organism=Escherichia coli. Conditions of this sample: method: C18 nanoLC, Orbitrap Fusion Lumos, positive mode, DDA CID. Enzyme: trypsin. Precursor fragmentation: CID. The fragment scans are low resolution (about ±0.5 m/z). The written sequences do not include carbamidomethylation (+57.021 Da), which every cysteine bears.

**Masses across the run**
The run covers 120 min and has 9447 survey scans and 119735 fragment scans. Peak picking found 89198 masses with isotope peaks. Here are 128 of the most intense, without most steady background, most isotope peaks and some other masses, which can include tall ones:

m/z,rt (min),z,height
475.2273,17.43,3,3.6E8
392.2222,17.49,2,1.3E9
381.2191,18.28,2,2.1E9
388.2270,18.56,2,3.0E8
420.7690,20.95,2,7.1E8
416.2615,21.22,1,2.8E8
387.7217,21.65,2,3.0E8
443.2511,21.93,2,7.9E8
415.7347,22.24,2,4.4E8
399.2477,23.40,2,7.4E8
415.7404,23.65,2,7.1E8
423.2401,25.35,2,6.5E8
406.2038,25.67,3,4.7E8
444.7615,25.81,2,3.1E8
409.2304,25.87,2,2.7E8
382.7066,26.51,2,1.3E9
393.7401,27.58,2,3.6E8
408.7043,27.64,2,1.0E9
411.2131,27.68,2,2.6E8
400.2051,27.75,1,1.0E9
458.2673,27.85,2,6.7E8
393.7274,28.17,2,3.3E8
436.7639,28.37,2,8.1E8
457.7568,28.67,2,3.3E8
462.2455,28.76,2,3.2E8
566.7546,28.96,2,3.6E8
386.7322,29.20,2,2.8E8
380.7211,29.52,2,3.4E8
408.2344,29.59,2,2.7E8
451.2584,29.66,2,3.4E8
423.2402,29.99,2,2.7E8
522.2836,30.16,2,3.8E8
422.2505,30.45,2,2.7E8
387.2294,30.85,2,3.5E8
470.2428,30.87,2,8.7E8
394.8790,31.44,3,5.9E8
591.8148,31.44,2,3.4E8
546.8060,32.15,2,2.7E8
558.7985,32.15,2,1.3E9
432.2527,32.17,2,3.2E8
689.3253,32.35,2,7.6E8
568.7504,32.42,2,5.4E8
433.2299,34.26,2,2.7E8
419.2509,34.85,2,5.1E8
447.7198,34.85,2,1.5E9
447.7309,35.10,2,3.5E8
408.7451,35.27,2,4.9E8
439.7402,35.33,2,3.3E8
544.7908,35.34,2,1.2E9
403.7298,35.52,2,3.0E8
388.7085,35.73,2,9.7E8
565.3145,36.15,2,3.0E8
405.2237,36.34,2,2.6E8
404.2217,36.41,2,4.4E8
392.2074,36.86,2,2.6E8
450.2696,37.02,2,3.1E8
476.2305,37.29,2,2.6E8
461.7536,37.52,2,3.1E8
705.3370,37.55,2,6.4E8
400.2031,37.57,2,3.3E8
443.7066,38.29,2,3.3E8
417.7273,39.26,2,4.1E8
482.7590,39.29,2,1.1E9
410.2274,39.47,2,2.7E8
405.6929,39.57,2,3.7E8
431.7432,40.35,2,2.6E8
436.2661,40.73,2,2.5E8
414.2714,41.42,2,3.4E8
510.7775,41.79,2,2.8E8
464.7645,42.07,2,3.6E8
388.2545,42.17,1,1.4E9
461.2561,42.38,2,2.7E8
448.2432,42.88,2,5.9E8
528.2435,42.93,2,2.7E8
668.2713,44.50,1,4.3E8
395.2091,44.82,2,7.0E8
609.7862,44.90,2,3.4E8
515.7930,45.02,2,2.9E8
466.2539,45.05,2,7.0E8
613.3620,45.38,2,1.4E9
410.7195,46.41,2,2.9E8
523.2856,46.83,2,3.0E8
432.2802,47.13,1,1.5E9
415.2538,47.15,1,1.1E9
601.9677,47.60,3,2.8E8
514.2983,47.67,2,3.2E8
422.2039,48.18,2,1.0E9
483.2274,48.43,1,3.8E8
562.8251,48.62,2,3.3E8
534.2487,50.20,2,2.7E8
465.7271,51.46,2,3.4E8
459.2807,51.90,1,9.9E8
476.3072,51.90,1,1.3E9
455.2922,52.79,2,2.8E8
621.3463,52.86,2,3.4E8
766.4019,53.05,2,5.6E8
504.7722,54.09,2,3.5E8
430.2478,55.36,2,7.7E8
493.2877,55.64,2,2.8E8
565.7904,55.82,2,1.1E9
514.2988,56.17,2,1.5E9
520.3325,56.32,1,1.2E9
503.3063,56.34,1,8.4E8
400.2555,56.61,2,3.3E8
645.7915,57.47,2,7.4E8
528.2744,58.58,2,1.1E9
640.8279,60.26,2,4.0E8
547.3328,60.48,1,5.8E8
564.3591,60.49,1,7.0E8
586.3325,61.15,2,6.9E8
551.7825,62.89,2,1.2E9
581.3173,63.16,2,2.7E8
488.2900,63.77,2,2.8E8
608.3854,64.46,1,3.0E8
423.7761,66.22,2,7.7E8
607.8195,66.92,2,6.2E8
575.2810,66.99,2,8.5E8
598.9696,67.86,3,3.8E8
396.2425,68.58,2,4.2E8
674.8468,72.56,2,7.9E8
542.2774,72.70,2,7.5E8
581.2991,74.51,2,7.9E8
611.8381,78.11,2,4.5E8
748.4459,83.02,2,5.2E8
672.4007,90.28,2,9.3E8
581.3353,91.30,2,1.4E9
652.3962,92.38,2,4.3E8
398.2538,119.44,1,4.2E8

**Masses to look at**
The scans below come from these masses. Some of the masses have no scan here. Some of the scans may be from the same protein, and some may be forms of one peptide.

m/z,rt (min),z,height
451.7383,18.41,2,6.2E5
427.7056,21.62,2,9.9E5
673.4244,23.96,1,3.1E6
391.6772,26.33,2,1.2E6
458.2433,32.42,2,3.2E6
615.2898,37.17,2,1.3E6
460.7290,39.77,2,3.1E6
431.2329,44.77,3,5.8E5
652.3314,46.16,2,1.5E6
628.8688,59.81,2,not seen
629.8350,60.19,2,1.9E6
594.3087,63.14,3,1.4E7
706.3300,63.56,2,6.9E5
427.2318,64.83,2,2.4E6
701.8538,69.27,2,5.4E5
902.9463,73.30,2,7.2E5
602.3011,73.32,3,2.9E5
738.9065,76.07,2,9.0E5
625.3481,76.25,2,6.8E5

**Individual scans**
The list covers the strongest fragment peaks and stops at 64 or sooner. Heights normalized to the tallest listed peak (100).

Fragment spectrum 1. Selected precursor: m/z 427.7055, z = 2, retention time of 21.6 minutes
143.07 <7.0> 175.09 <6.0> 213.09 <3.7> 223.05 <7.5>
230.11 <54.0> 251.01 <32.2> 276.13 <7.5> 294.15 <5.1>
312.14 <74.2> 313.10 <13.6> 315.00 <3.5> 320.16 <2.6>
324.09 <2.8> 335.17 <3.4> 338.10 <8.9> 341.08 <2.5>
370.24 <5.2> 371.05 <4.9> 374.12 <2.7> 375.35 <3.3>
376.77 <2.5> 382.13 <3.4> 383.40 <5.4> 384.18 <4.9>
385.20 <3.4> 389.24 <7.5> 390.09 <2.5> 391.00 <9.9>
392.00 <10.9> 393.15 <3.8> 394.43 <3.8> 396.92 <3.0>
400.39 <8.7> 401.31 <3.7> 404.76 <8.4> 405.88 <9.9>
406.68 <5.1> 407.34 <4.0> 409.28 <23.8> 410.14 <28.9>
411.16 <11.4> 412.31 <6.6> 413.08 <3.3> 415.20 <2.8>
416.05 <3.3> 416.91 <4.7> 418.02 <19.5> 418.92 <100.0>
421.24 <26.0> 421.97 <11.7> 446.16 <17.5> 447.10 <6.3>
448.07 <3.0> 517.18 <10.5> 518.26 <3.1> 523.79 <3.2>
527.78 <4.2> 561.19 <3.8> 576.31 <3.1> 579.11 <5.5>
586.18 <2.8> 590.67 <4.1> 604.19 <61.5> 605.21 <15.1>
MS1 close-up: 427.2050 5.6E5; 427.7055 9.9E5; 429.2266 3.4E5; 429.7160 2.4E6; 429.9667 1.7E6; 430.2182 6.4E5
Possible sequences:
1. SM(diox)SAGLTR (confidence 90%)
From: AMP nucleosidase (amn, P0AE13)
Fragment matches: 418.92 prec-18^2+, 604.19 y6, 251.01 b2, 409.28 b4, 446.16 y4, 605.21 y6 M+1, 517.18 y5, 391.00 b4-18, 338.10 b3, 223.05 a2, 276.13 y2, 389.24 y3, 447.10 y4 M+1, 175.09 y1, 579.11 b6, 561.19 b6-18, 518.26 y5 M+1, 390.09 y3 M+1

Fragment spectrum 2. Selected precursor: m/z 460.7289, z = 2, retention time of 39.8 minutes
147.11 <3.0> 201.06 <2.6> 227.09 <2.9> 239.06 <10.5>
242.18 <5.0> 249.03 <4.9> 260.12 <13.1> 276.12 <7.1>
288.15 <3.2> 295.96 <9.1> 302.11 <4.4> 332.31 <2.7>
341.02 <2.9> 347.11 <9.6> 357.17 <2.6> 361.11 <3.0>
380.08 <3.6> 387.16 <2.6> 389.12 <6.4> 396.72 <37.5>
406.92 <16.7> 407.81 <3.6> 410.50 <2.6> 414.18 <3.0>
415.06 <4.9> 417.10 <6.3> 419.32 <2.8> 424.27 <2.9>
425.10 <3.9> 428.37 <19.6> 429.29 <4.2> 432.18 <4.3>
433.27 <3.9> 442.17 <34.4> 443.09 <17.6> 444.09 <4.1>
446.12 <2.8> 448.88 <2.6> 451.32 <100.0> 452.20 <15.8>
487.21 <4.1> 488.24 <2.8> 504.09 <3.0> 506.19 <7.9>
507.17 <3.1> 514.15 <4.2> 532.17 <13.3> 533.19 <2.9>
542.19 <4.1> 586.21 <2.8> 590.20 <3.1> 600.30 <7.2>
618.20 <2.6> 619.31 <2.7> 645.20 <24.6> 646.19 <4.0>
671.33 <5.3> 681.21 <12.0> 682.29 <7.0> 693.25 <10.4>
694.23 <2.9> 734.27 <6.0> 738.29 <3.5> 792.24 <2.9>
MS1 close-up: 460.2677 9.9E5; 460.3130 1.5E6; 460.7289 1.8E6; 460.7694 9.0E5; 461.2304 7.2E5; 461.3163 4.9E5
Possible sequences:
1. GAM(ox)LDELR (confidence 99%)
From: RNA polymerase sigma factor FliA (fliA, P0AEM8)
Fragment matches: 451.32 prec-18^2+, 396.72 y6^2+, 645.20 y5, 532.17 y4, 276.12 b3, 389.12 b4, 417.10 y3, 514.15 y4-18, 646.19 y5 M+1, 288.15 y2, 504.09 b5, 792.24 y6, 533.19 y4 M+1

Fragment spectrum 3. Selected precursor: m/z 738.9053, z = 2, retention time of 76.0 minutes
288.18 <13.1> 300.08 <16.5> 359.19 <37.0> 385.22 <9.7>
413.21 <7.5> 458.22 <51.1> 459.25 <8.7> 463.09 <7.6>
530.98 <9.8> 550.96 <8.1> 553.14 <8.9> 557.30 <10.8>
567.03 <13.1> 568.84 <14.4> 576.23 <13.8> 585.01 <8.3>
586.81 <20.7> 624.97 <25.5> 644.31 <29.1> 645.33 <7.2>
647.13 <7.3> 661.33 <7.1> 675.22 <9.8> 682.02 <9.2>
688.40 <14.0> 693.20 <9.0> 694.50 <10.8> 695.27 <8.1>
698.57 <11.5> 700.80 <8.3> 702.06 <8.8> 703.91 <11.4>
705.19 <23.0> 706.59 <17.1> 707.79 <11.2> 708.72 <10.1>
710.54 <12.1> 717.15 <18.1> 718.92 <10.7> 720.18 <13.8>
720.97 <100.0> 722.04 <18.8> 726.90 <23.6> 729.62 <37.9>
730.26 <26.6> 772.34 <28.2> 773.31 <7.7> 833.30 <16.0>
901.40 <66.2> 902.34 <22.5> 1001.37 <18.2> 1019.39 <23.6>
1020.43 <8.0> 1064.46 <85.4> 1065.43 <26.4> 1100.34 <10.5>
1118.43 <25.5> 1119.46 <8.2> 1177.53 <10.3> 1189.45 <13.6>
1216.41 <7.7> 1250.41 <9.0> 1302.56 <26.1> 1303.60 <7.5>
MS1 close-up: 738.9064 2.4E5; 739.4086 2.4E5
Possible sequences:
1. LDALYEQSVVALR (confidence 99%)
From: AMP nucleosidase (amn, P0AE13)
Fragment matches: 1064.46 y9, 901.40 y8, 458.22 y4, 729.62 prec-18^2+, 359.19 y3, 644.31 y6, 772.34 y7, 1065.43 y9 M+1, 1302.56 b12, 1118.43 b10, 624.97 y11^2+, 1019.39 b9, 705.19 b6, 1001.37 b9-18, 300.08 b3, 833.30 b7, 576.23 b5, 1189.45 b11, 288.18 y2, 557.30 y5, 1177.53 y10, 385.22 a4, 459.25 y4 M+1, 1119.46 b10 M+1, 1020.43 b9 M+1, 773.31 y7 M+1, 413.21 b4, 1303.60 b12 M+1, 645.33 y6 M+1

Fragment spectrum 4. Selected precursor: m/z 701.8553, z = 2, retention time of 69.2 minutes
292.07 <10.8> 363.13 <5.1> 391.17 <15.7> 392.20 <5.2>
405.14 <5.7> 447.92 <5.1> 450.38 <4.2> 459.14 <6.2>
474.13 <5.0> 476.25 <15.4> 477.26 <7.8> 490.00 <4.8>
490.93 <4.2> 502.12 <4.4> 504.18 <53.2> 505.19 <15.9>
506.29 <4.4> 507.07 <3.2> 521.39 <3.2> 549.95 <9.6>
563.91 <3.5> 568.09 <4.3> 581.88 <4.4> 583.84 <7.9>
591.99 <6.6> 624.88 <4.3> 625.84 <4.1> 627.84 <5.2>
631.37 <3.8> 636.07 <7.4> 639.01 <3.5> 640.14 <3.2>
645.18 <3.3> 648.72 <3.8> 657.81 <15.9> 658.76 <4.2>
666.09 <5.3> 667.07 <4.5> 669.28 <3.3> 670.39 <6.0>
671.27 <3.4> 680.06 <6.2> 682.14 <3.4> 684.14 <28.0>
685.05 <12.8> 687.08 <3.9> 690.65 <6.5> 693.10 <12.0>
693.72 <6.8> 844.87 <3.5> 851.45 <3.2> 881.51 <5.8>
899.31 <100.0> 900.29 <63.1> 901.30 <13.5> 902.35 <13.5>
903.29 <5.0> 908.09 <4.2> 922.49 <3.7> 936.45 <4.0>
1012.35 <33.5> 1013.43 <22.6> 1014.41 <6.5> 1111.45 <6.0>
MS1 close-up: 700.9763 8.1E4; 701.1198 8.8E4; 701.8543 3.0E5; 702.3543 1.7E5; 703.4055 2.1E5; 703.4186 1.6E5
Possible sequences:
1. GYAVLPYATEYR (confidence 80%)
2. none of these (confidence 20%)
From: Outer membrane usher protein FimD (fimD, P30130), if the peptide is right
Fragment matches: 899.31 y7, 900.29 y7 M+1, 504.18 b5, 1012.35 y8, 1013.43 y8 M+1, 505.19 b5 M+1, 391.17 b4, 476.25 a5, 693.10 prec-18^2+, 292.07 b3, 1111.45 y9, 392.20 b4 M+1, 363.13 a4, 568.09 y4, 936.45 b9

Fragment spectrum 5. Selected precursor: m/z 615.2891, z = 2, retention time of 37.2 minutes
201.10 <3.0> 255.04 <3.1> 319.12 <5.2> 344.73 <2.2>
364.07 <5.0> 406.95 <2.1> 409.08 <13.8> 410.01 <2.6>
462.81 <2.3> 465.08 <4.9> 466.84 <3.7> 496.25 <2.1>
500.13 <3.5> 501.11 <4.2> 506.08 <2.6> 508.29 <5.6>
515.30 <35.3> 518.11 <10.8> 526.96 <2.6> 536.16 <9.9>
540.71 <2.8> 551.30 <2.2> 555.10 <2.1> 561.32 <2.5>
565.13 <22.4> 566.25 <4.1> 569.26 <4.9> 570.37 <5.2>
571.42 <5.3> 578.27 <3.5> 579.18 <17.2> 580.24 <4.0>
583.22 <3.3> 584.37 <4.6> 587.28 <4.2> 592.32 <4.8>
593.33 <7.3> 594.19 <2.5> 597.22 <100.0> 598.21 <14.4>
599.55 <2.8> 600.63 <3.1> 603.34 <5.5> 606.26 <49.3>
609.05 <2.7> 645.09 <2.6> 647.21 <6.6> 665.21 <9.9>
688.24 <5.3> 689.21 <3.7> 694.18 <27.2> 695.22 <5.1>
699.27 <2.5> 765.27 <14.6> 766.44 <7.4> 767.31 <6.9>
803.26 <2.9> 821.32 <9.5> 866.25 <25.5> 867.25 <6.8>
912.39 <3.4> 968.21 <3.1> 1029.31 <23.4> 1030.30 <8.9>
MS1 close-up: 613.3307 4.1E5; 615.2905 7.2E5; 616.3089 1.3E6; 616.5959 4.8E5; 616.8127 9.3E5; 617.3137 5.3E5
Possible sequences:
1. SLYTAEGVM(ox)DK (confidence 99%)
From: RNA polymerase sigma factor FliA (fliA, P0AEM8)
Fragment matches: 606.26 prec-18^2+, 515.30 y9^2+, 694.18 y6, 866.25 y8, 1029.31 y9, 565.13 y5, 765.27 y7, 409.08 y3, 518.11 b5-18, 536.16 b5, 665.21 b6, 821.32 b8, 1030.30 y9 M+1, 766.44 y7 M+1, 867.25 y8 M+1, 647.21 b6-18, 695.22 y6 M+1, 364.07 b3, 465.08 b4, 566.25 y5 M+1, 201.10 b2, 803.26 b8-18, 410.01 y3 M+1

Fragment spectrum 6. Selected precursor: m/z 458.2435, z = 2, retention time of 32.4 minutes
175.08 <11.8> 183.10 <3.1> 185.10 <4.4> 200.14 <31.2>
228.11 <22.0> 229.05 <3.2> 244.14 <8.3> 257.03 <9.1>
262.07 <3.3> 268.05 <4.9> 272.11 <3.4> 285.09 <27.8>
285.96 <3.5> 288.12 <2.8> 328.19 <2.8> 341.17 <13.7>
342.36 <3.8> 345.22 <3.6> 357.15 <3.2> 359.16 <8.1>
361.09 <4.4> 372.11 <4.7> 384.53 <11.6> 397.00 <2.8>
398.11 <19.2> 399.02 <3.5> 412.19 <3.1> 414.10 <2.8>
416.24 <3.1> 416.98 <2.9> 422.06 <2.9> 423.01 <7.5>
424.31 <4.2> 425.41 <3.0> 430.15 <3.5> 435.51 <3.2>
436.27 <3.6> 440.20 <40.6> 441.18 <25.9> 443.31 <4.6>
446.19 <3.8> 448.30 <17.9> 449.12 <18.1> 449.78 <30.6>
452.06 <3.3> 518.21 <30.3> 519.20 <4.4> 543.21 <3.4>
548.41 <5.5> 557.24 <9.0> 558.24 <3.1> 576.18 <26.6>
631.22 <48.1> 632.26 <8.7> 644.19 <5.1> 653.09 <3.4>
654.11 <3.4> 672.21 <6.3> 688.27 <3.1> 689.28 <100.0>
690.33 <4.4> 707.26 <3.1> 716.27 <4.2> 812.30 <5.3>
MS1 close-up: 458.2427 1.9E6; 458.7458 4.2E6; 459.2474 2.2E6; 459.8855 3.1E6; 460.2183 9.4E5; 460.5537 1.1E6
Possible sequences:
1. SRDWVPR (confidence 75%)
2. none of these (confidence 25%)
From: RNA polymerase sigma factor FliA (fliA, P0AEM8), if the peptide is right
Fragment matches: 449.12 prec-18^2+, 341.17 b3-18, 175.08 y1, 557.24 y4, 244.14 b2, 359.16 b3, 644.19 b5, 272.11 y2, 558.24 y4 M+1

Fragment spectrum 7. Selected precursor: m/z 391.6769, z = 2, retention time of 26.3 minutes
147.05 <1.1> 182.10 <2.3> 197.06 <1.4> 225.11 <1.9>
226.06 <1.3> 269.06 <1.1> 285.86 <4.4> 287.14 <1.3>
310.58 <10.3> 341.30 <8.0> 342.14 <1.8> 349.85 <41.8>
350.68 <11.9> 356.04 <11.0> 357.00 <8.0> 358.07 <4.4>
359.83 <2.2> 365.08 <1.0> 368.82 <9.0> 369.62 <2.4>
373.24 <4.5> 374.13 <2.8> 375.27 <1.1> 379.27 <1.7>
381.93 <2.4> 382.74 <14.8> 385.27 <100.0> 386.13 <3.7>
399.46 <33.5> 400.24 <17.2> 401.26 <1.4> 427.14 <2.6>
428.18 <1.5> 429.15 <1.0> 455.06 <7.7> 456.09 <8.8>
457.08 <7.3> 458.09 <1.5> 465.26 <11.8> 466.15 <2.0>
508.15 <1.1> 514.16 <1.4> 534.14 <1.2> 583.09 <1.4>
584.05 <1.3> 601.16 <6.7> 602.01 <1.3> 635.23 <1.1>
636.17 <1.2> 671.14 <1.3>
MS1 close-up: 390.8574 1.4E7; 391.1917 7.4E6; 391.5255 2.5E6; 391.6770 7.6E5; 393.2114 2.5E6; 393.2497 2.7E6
Possible sequences:
1. FTHAGSY (confidence 85%)
2. none of these (confidence 15%)
From: AMP nucleosidase (amn, P0AE13)
Fragment matches: 382.74 prec-18^2+, 601.16 b6, 182.10 y1, 602.01 b6 M+1

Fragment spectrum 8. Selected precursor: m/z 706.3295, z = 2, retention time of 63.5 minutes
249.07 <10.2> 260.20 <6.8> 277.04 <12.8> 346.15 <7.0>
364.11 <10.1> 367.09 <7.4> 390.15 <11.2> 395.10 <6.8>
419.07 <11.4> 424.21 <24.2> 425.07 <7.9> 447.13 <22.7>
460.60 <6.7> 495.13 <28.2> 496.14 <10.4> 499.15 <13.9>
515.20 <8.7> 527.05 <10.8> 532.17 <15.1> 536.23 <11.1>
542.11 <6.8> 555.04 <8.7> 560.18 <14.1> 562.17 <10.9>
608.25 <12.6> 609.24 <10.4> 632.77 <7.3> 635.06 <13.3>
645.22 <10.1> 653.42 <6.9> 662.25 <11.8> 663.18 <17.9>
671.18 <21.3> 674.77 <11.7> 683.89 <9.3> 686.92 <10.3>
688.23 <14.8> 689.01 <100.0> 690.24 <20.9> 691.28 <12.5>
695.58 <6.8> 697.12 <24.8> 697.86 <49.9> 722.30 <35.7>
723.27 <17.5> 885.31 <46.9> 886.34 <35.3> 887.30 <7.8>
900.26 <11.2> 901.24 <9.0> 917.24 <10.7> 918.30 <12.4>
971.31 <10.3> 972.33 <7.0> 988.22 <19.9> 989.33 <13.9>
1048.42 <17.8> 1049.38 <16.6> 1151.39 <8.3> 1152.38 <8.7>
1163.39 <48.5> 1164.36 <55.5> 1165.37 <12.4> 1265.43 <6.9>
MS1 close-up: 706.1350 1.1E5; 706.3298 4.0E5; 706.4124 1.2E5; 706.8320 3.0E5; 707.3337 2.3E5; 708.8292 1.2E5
Possible sequences:
1. FTDYYNLAYNK (confidence 99%)
From: Outer membrane usher protein FimD (fimD, P30130)
Fragment matches: 1163.39 y9, 885.31 y7, 722.30 y6, 495.13 y4, 697.12 prec-18^2+, 424.21 y3, 988.22 b8, 1048.42 y8, 723.27 y6 M+1, 499.15 a4, 989.33 b8 M+1, 608.25 y5, 900.26 b7-17, 527.05 b4, 917.24 b7, 496.14 y4 M+1, 971.31 b8-17, 249.07 b2, 364.11 b3, 1151.39 b9, 425.07 y3 M+1, 632.77 y10^2+, 346.15 b3-18, 972.33 b8-17 M+1, 1265.43 b10

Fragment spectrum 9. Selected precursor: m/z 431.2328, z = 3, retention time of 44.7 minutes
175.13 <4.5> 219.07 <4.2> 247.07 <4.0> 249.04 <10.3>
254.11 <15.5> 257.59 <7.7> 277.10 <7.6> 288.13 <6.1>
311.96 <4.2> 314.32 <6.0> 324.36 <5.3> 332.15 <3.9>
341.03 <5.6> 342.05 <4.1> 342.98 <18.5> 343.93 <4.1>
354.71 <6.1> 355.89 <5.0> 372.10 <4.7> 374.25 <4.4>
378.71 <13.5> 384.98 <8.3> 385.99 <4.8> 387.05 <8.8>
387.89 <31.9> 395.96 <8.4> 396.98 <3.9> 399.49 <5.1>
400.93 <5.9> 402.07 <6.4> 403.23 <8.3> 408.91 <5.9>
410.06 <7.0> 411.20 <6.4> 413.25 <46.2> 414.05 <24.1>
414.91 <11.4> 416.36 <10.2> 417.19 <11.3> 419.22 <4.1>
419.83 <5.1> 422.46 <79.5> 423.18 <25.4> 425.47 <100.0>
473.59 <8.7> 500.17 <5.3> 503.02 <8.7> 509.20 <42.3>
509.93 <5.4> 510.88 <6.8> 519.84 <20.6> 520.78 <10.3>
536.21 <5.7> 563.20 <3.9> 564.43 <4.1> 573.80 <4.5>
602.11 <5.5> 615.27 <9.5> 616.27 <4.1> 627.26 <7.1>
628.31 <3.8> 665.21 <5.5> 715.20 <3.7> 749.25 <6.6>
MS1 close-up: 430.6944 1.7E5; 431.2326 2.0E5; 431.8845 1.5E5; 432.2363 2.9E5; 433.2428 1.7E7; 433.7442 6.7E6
Possible sequences:
1. RPYPLETM(ox)LR (confidence 95%)
From: Transposase InsH for insertion sequence element IS5A (insH1, P0CE49) (or a close relative)
Fragment matches: 425.47 prec-18^3+, 519.84 y8^2+, 254.11 b2, 378.71 b6^2+, 417.19 b3, 503.02 b8^2+, 627.26 b5, 288.13 y2, 536.21 y4, 665.21 y5, 175.13 y1, 628.31 b5 M+1

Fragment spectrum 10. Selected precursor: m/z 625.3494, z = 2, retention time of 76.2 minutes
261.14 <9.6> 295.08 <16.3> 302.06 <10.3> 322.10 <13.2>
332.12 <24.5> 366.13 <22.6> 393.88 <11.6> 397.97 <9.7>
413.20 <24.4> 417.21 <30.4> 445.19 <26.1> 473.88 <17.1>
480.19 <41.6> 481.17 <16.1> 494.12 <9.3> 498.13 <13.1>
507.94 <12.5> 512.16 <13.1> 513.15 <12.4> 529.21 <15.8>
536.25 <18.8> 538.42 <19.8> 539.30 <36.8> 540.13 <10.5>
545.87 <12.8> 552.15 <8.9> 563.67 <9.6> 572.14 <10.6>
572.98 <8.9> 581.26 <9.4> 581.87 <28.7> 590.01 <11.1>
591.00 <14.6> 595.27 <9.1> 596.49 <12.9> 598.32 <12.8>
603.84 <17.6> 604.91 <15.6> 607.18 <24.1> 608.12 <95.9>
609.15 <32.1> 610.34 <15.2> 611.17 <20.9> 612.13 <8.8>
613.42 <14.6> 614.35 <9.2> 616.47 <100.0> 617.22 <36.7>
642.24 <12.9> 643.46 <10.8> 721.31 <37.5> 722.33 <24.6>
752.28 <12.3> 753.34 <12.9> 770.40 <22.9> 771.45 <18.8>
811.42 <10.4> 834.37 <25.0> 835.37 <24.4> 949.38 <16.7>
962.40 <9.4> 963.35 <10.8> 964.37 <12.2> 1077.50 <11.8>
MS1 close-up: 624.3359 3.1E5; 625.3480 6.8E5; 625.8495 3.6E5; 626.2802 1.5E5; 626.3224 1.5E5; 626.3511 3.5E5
Possible sequences:
1. SSLQILQGTFR (confidence 99%)
From: ABC transporter ATP-binding protein ModF (modF, P31060)
Fragment matches: 616.47 prec-18^2+, 608.12 y5, 480.19 y4, 721.31 y6, 617.22 prec-17^2+, 609.15 y5 M+1, 581.87 y10^2+, 834.37 y7, 770.40 b7, 538.42 y9^2+, 481.17 y4 M+1, 529.21 b5, 322.10 y2, 512.16 b5-17, 642.24 b6, 753.34 b7-17, 752.28 b7-18, 962.40 y8

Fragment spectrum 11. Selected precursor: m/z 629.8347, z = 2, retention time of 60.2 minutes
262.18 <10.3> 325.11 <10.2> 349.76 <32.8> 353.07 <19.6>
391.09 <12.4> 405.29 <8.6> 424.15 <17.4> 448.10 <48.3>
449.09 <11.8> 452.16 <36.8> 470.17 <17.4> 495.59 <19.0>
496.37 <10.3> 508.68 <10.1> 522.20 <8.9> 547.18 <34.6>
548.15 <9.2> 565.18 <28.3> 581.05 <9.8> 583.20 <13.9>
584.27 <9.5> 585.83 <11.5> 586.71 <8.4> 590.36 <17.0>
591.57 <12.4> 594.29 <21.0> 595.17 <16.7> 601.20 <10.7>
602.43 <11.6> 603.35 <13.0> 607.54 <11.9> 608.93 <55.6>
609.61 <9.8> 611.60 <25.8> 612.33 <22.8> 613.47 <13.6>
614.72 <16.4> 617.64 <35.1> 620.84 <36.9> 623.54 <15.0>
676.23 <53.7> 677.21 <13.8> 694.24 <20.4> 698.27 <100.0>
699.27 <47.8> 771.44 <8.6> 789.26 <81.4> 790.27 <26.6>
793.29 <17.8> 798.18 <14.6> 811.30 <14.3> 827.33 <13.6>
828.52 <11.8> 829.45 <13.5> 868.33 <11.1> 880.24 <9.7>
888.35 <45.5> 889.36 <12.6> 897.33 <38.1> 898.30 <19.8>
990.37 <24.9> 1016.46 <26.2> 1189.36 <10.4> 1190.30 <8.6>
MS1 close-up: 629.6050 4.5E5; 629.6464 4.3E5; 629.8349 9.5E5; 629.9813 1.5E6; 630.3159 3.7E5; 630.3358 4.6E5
Possible sequences:
1. EIGAVLEVGESR (confidence 99%)
From: RNA polymerase sigma factor FliA (fliA, P0AEM8)
Fragment matches: 789.26 y7, 676.23 y6, 448.10 y4, 888.35 y8, 620.84 prec-18^2+, 452.16 b5-18, 547.18 y5, 565.18 y11^2+ or b6-18, 790.27 y7 M+1, 1016.46 y10, 694.24 b7-18, 353.07 b4-18, 793.29 b8-18, 470.17 b5, 811.30 b8, 583.20 b6, 677.21 y6 M+1, 889.36 y8 M+1, 391.09 y3, 449.09 y4 M+1, 868.33 b9, 262.18 y2, 508.68 y10^2+, 548.15 y5 M+1

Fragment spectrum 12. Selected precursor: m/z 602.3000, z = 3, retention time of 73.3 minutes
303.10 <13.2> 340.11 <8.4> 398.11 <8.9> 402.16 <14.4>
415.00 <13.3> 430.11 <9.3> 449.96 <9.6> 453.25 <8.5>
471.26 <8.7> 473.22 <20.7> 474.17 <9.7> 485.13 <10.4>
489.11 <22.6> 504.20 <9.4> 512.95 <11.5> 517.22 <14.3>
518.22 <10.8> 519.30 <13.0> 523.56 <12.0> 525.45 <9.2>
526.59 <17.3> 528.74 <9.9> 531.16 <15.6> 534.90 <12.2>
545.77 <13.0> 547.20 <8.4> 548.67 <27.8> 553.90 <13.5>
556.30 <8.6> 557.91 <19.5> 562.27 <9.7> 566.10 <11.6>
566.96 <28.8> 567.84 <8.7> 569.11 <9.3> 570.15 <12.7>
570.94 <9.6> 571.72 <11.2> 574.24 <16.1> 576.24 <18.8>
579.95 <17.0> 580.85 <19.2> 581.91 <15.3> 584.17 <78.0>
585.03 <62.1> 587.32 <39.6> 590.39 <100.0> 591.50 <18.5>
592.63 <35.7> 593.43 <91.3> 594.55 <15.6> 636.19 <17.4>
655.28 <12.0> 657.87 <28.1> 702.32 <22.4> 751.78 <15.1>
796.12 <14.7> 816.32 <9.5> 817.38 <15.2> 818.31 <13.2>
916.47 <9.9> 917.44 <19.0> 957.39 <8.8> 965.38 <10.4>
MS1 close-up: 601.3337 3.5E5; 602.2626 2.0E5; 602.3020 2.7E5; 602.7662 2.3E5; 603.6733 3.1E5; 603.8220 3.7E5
Possible sequences:
1. YDALQGTAFTTYAVQR (confidence 90%)
From: RNA polymerase sigma factor FliA (fliA, P0AEM8)
Fragment matches: 702.32 b13^2+, 473.22 y4, 636.19 y5, 574.24 b5-17, 751.78 b14^2+, 402.16 y3, 303.10 y2, 534.90 b10^2+, 528.74 y9^2+

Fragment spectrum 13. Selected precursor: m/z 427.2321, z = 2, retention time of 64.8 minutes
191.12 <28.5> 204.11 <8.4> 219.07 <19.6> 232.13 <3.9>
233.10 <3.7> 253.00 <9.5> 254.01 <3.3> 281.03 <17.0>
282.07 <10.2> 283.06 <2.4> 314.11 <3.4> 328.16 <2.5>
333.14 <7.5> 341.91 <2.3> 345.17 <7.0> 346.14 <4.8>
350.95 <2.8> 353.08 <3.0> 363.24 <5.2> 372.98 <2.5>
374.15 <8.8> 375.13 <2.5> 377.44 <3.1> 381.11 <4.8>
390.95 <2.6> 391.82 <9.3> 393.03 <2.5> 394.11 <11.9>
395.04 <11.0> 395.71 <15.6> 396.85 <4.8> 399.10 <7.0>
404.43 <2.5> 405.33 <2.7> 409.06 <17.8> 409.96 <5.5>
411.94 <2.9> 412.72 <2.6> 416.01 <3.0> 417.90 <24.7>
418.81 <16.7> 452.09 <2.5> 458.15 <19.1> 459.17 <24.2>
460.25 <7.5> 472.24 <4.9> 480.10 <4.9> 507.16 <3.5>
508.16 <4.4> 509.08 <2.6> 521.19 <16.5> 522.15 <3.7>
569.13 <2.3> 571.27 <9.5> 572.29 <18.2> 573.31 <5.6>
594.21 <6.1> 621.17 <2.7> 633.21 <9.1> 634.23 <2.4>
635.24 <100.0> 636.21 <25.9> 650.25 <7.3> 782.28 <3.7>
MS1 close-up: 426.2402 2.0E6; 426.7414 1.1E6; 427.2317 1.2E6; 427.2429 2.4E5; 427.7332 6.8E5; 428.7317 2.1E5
Possible sequences:
1. AFNFGIGK (confidence 99%)
From: Outer membrane usher protein FimD (fimD, P30130)
Fragment matches: 635.24 y6, 191.12 a2, 636.21 y6 M+1, 219.07 b2, 521.19 y5, 391.82 y7^2+, 633.21 b6-17, 374.15 y4, 204.11 y2, 333.14 b3, 650.25 b6, 480.10 b4, 782.28 y7, 522.15 y5 M+1, 375.13 y4 M+1, 634.23 b6-17 M+1

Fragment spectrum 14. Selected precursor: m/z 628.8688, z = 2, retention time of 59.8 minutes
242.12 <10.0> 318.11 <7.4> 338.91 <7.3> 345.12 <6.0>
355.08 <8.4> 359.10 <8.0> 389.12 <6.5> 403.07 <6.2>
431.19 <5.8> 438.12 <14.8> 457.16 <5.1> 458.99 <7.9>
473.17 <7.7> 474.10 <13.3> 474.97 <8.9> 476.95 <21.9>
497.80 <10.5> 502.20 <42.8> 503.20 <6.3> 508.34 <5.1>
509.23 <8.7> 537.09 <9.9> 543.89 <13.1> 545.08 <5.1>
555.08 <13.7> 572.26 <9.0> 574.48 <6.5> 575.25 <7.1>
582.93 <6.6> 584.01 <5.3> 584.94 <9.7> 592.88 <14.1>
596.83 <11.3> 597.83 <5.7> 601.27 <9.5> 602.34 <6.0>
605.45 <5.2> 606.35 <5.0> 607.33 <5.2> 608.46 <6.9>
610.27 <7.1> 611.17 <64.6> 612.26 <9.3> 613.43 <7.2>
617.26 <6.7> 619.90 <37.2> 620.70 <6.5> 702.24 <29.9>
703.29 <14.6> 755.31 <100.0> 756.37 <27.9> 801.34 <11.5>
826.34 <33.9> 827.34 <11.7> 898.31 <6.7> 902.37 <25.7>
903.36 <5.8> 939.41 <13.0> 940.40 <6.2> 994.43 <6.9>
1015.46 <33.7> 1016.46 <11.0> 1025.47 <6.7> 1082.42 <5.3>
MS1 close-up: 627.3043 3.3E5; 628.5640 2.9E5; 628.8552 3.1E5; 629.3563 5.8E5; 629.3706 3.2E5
Possible sequences:
1. LQLTVTQQLGR (confidence 99%)
From: Outer membrane usher protein FimD (fimD, P30130)
Fragment matches: 619.90 prec-18^2+, 1015.46 y9, 702.24 y6, 902.37 y8, 438.12 b4-18, 703.29 y6 M+1, 801.34 y7, 1016.46 y9 M+1, 242.12 b2, 601.27 y5, 572.26 y10^2+, 355.08 b3, 473.17 y4, 1025.47 b9, 345.12 y3, 903.36 y8 M+1, 1082.42 b10, 508.34 y9^2+

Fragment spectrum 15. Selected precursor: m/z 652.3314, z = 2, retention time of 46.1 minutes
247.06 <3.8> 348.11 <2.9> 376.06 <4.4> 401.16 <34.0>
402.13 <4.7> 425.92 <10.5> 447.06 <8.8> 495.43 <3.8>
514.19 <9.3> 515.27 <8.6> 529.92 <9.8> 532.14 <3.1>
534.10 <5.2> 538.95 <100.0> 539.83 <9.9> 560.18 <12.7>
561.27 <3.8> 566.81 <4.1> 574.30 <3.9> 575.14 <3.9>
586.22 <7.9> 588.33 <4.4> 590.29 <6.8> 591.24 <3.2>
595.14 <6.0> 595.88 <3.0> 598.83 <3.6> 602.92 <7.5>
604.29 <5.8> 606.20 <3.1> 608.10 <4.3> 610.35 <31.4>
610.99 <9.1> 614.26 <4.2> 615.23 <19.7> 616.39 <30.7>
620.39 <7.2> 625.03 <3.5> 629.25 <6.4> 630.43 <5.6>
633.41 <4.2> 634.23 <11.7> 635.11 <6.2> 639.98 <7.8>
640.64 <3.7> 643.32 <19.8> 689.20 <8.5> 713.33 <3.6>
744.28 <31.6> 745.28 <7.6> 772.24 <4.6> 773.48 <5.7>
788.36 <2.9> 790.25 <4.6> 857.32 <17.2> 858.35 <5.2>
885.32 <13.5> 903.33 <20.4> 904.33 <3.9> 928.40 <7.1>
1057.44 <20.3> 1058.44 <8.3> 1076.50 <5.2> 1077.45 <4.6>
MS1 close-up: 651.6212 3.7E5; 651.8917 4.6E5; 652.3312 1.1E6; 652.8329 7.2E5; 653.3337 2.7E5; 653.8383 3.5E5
Possible sequences:
1. VM(ox)EAIETLPER (confidence 99%)
From: RNA polymerase sigma factor FliA (fliA, P0AEM8)
Fragment matches: 401.16 y3, 744.28 y6, 903.33 b8, 1057.44 y9, 643.32 prec-18^2+, 615.23 y5, 857.32 y7, 885.32 b8-18, 560.18 b5, 514.19 y4, 447.06 b4, 689.20 b6, 1058.44 y9 M+1, 745.28 y6 M+1, 928.40 y8, 858.35 y7 M+1, 402.13 y3 M+1, 790.25 b7, 772.24 b7-18, 376.06 b3, 904.33 b8 M+1, 247.06 b2, 561.27 b5 M+1, 532.14 a5, 348.11 a3

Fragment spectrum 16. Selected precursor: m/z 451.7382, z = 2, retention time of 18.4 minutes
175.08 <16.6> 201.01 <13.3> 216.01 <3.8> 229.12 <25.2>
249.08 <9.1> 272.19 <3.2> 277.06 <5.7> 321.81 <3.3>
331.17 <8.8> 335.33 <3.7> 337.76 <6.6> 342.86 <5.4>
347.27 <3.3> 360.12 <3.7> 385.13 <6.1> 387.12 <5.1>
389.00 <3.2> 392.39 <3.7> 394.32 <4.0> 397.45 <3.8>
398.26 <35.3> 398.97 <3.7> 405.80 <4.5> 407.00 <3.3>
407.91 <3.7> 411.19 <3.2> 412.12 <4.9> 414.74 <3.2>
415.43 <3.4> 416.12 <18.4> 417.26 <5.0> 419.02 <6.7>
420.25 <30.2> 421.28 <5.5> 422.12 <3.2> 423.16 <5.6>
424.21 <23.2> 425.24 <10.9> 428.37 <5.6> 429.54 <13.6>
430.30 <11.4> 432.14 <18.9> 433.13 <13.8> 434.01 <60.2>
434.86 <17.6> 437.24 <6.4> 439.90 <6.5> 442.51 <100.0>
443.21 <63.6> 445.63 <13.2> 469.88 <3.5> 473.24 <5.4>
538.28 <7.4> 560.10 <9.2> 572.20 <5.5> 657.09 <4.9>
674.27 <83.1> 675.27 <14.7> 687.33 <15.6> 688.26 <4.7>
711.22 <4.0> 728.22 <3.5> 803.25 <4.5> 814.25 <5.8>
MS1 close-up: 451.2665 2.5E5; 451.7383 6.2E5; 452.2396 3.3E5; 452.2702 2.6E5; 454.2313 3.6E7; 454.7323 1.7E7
Possible sequences:
1. VENQTGVR (confidence 99%)
From: Outer membrane usher protein FimD (fimD, P30130)
Fragment matches: 442.51 prec-18^2+, 674.27 y6, 229.12 b2, 432.14 y4, 175.08 y1, 675.27 y6 M+1, 201.01 a2, 331.17 y3, 572.20 b5, 803.25 y7, 711.22 b7-17, 728.22 b7

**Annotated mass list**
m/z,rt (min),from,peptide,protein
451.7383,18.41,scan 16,VENQTGVR,fimD
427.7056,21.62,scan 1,SM(diox)SAGLTR,amn
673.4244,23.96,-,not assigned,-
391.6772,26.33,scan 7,FTHAGSY,amn
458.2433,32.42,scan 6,SRDWVPR (uncertain),"fliA, if the peptide is right"
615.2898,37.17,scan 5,SLYTAEGVM(ox)DK,fliA
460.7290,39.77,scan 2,GAM(ox)LDELR,fliA
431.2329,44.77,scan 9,RPYPLETM(ox)LR,insH1 (or a close relative)
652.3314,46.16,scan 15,VM(ox)EAIETLPER,fliA
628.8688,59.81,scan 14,LQLTVTQQLGR,fimD
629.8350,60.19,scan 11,EIGAVLEVGESR,fliA
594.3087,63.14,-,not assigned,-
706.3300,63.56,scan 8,FTDYYNLAYNK,fimD
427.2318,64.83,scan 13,AFNFGIGK,fimD
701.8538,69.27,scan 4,GYAVLPYATEYR (uncertain),"fimD, if the peptide is right"
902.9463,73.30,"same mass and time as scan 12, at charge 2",YDALQGTAFTTYAVQR,fliA
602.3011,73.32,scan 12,YDALQGTAFTTYAVQR,fliA
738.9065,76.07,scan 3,LDALYEQSVVALR,amn
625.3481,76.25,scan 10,SSLQILQGTFR,modF

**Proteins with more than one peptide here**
- Scans 1, 3 and 7: 3 peptides of AMP nucleosidase (amn, P0AE13). These scans cover residues 17-29, 77-83 and 137-144 of its 484 residues.
- Scans 2, 5, 11, 12 and 15: 5 peptides of RNA polymerase sigma factor FliA (fliA, P0AEM8). These scans cover residues 3-13, 59-74, 77-84, 182-192 and 209-220 of its 239 residues. Scan 6 may belong here too.
- Scans 8, 13, 14 and 16: 4 peptides of Outer membrane usher protein FimD (fimD, P30130). These scans cover residues 422-429, 515-525, 529-539 and 731-738 of its 878 residues. Scan 4 may belong here too.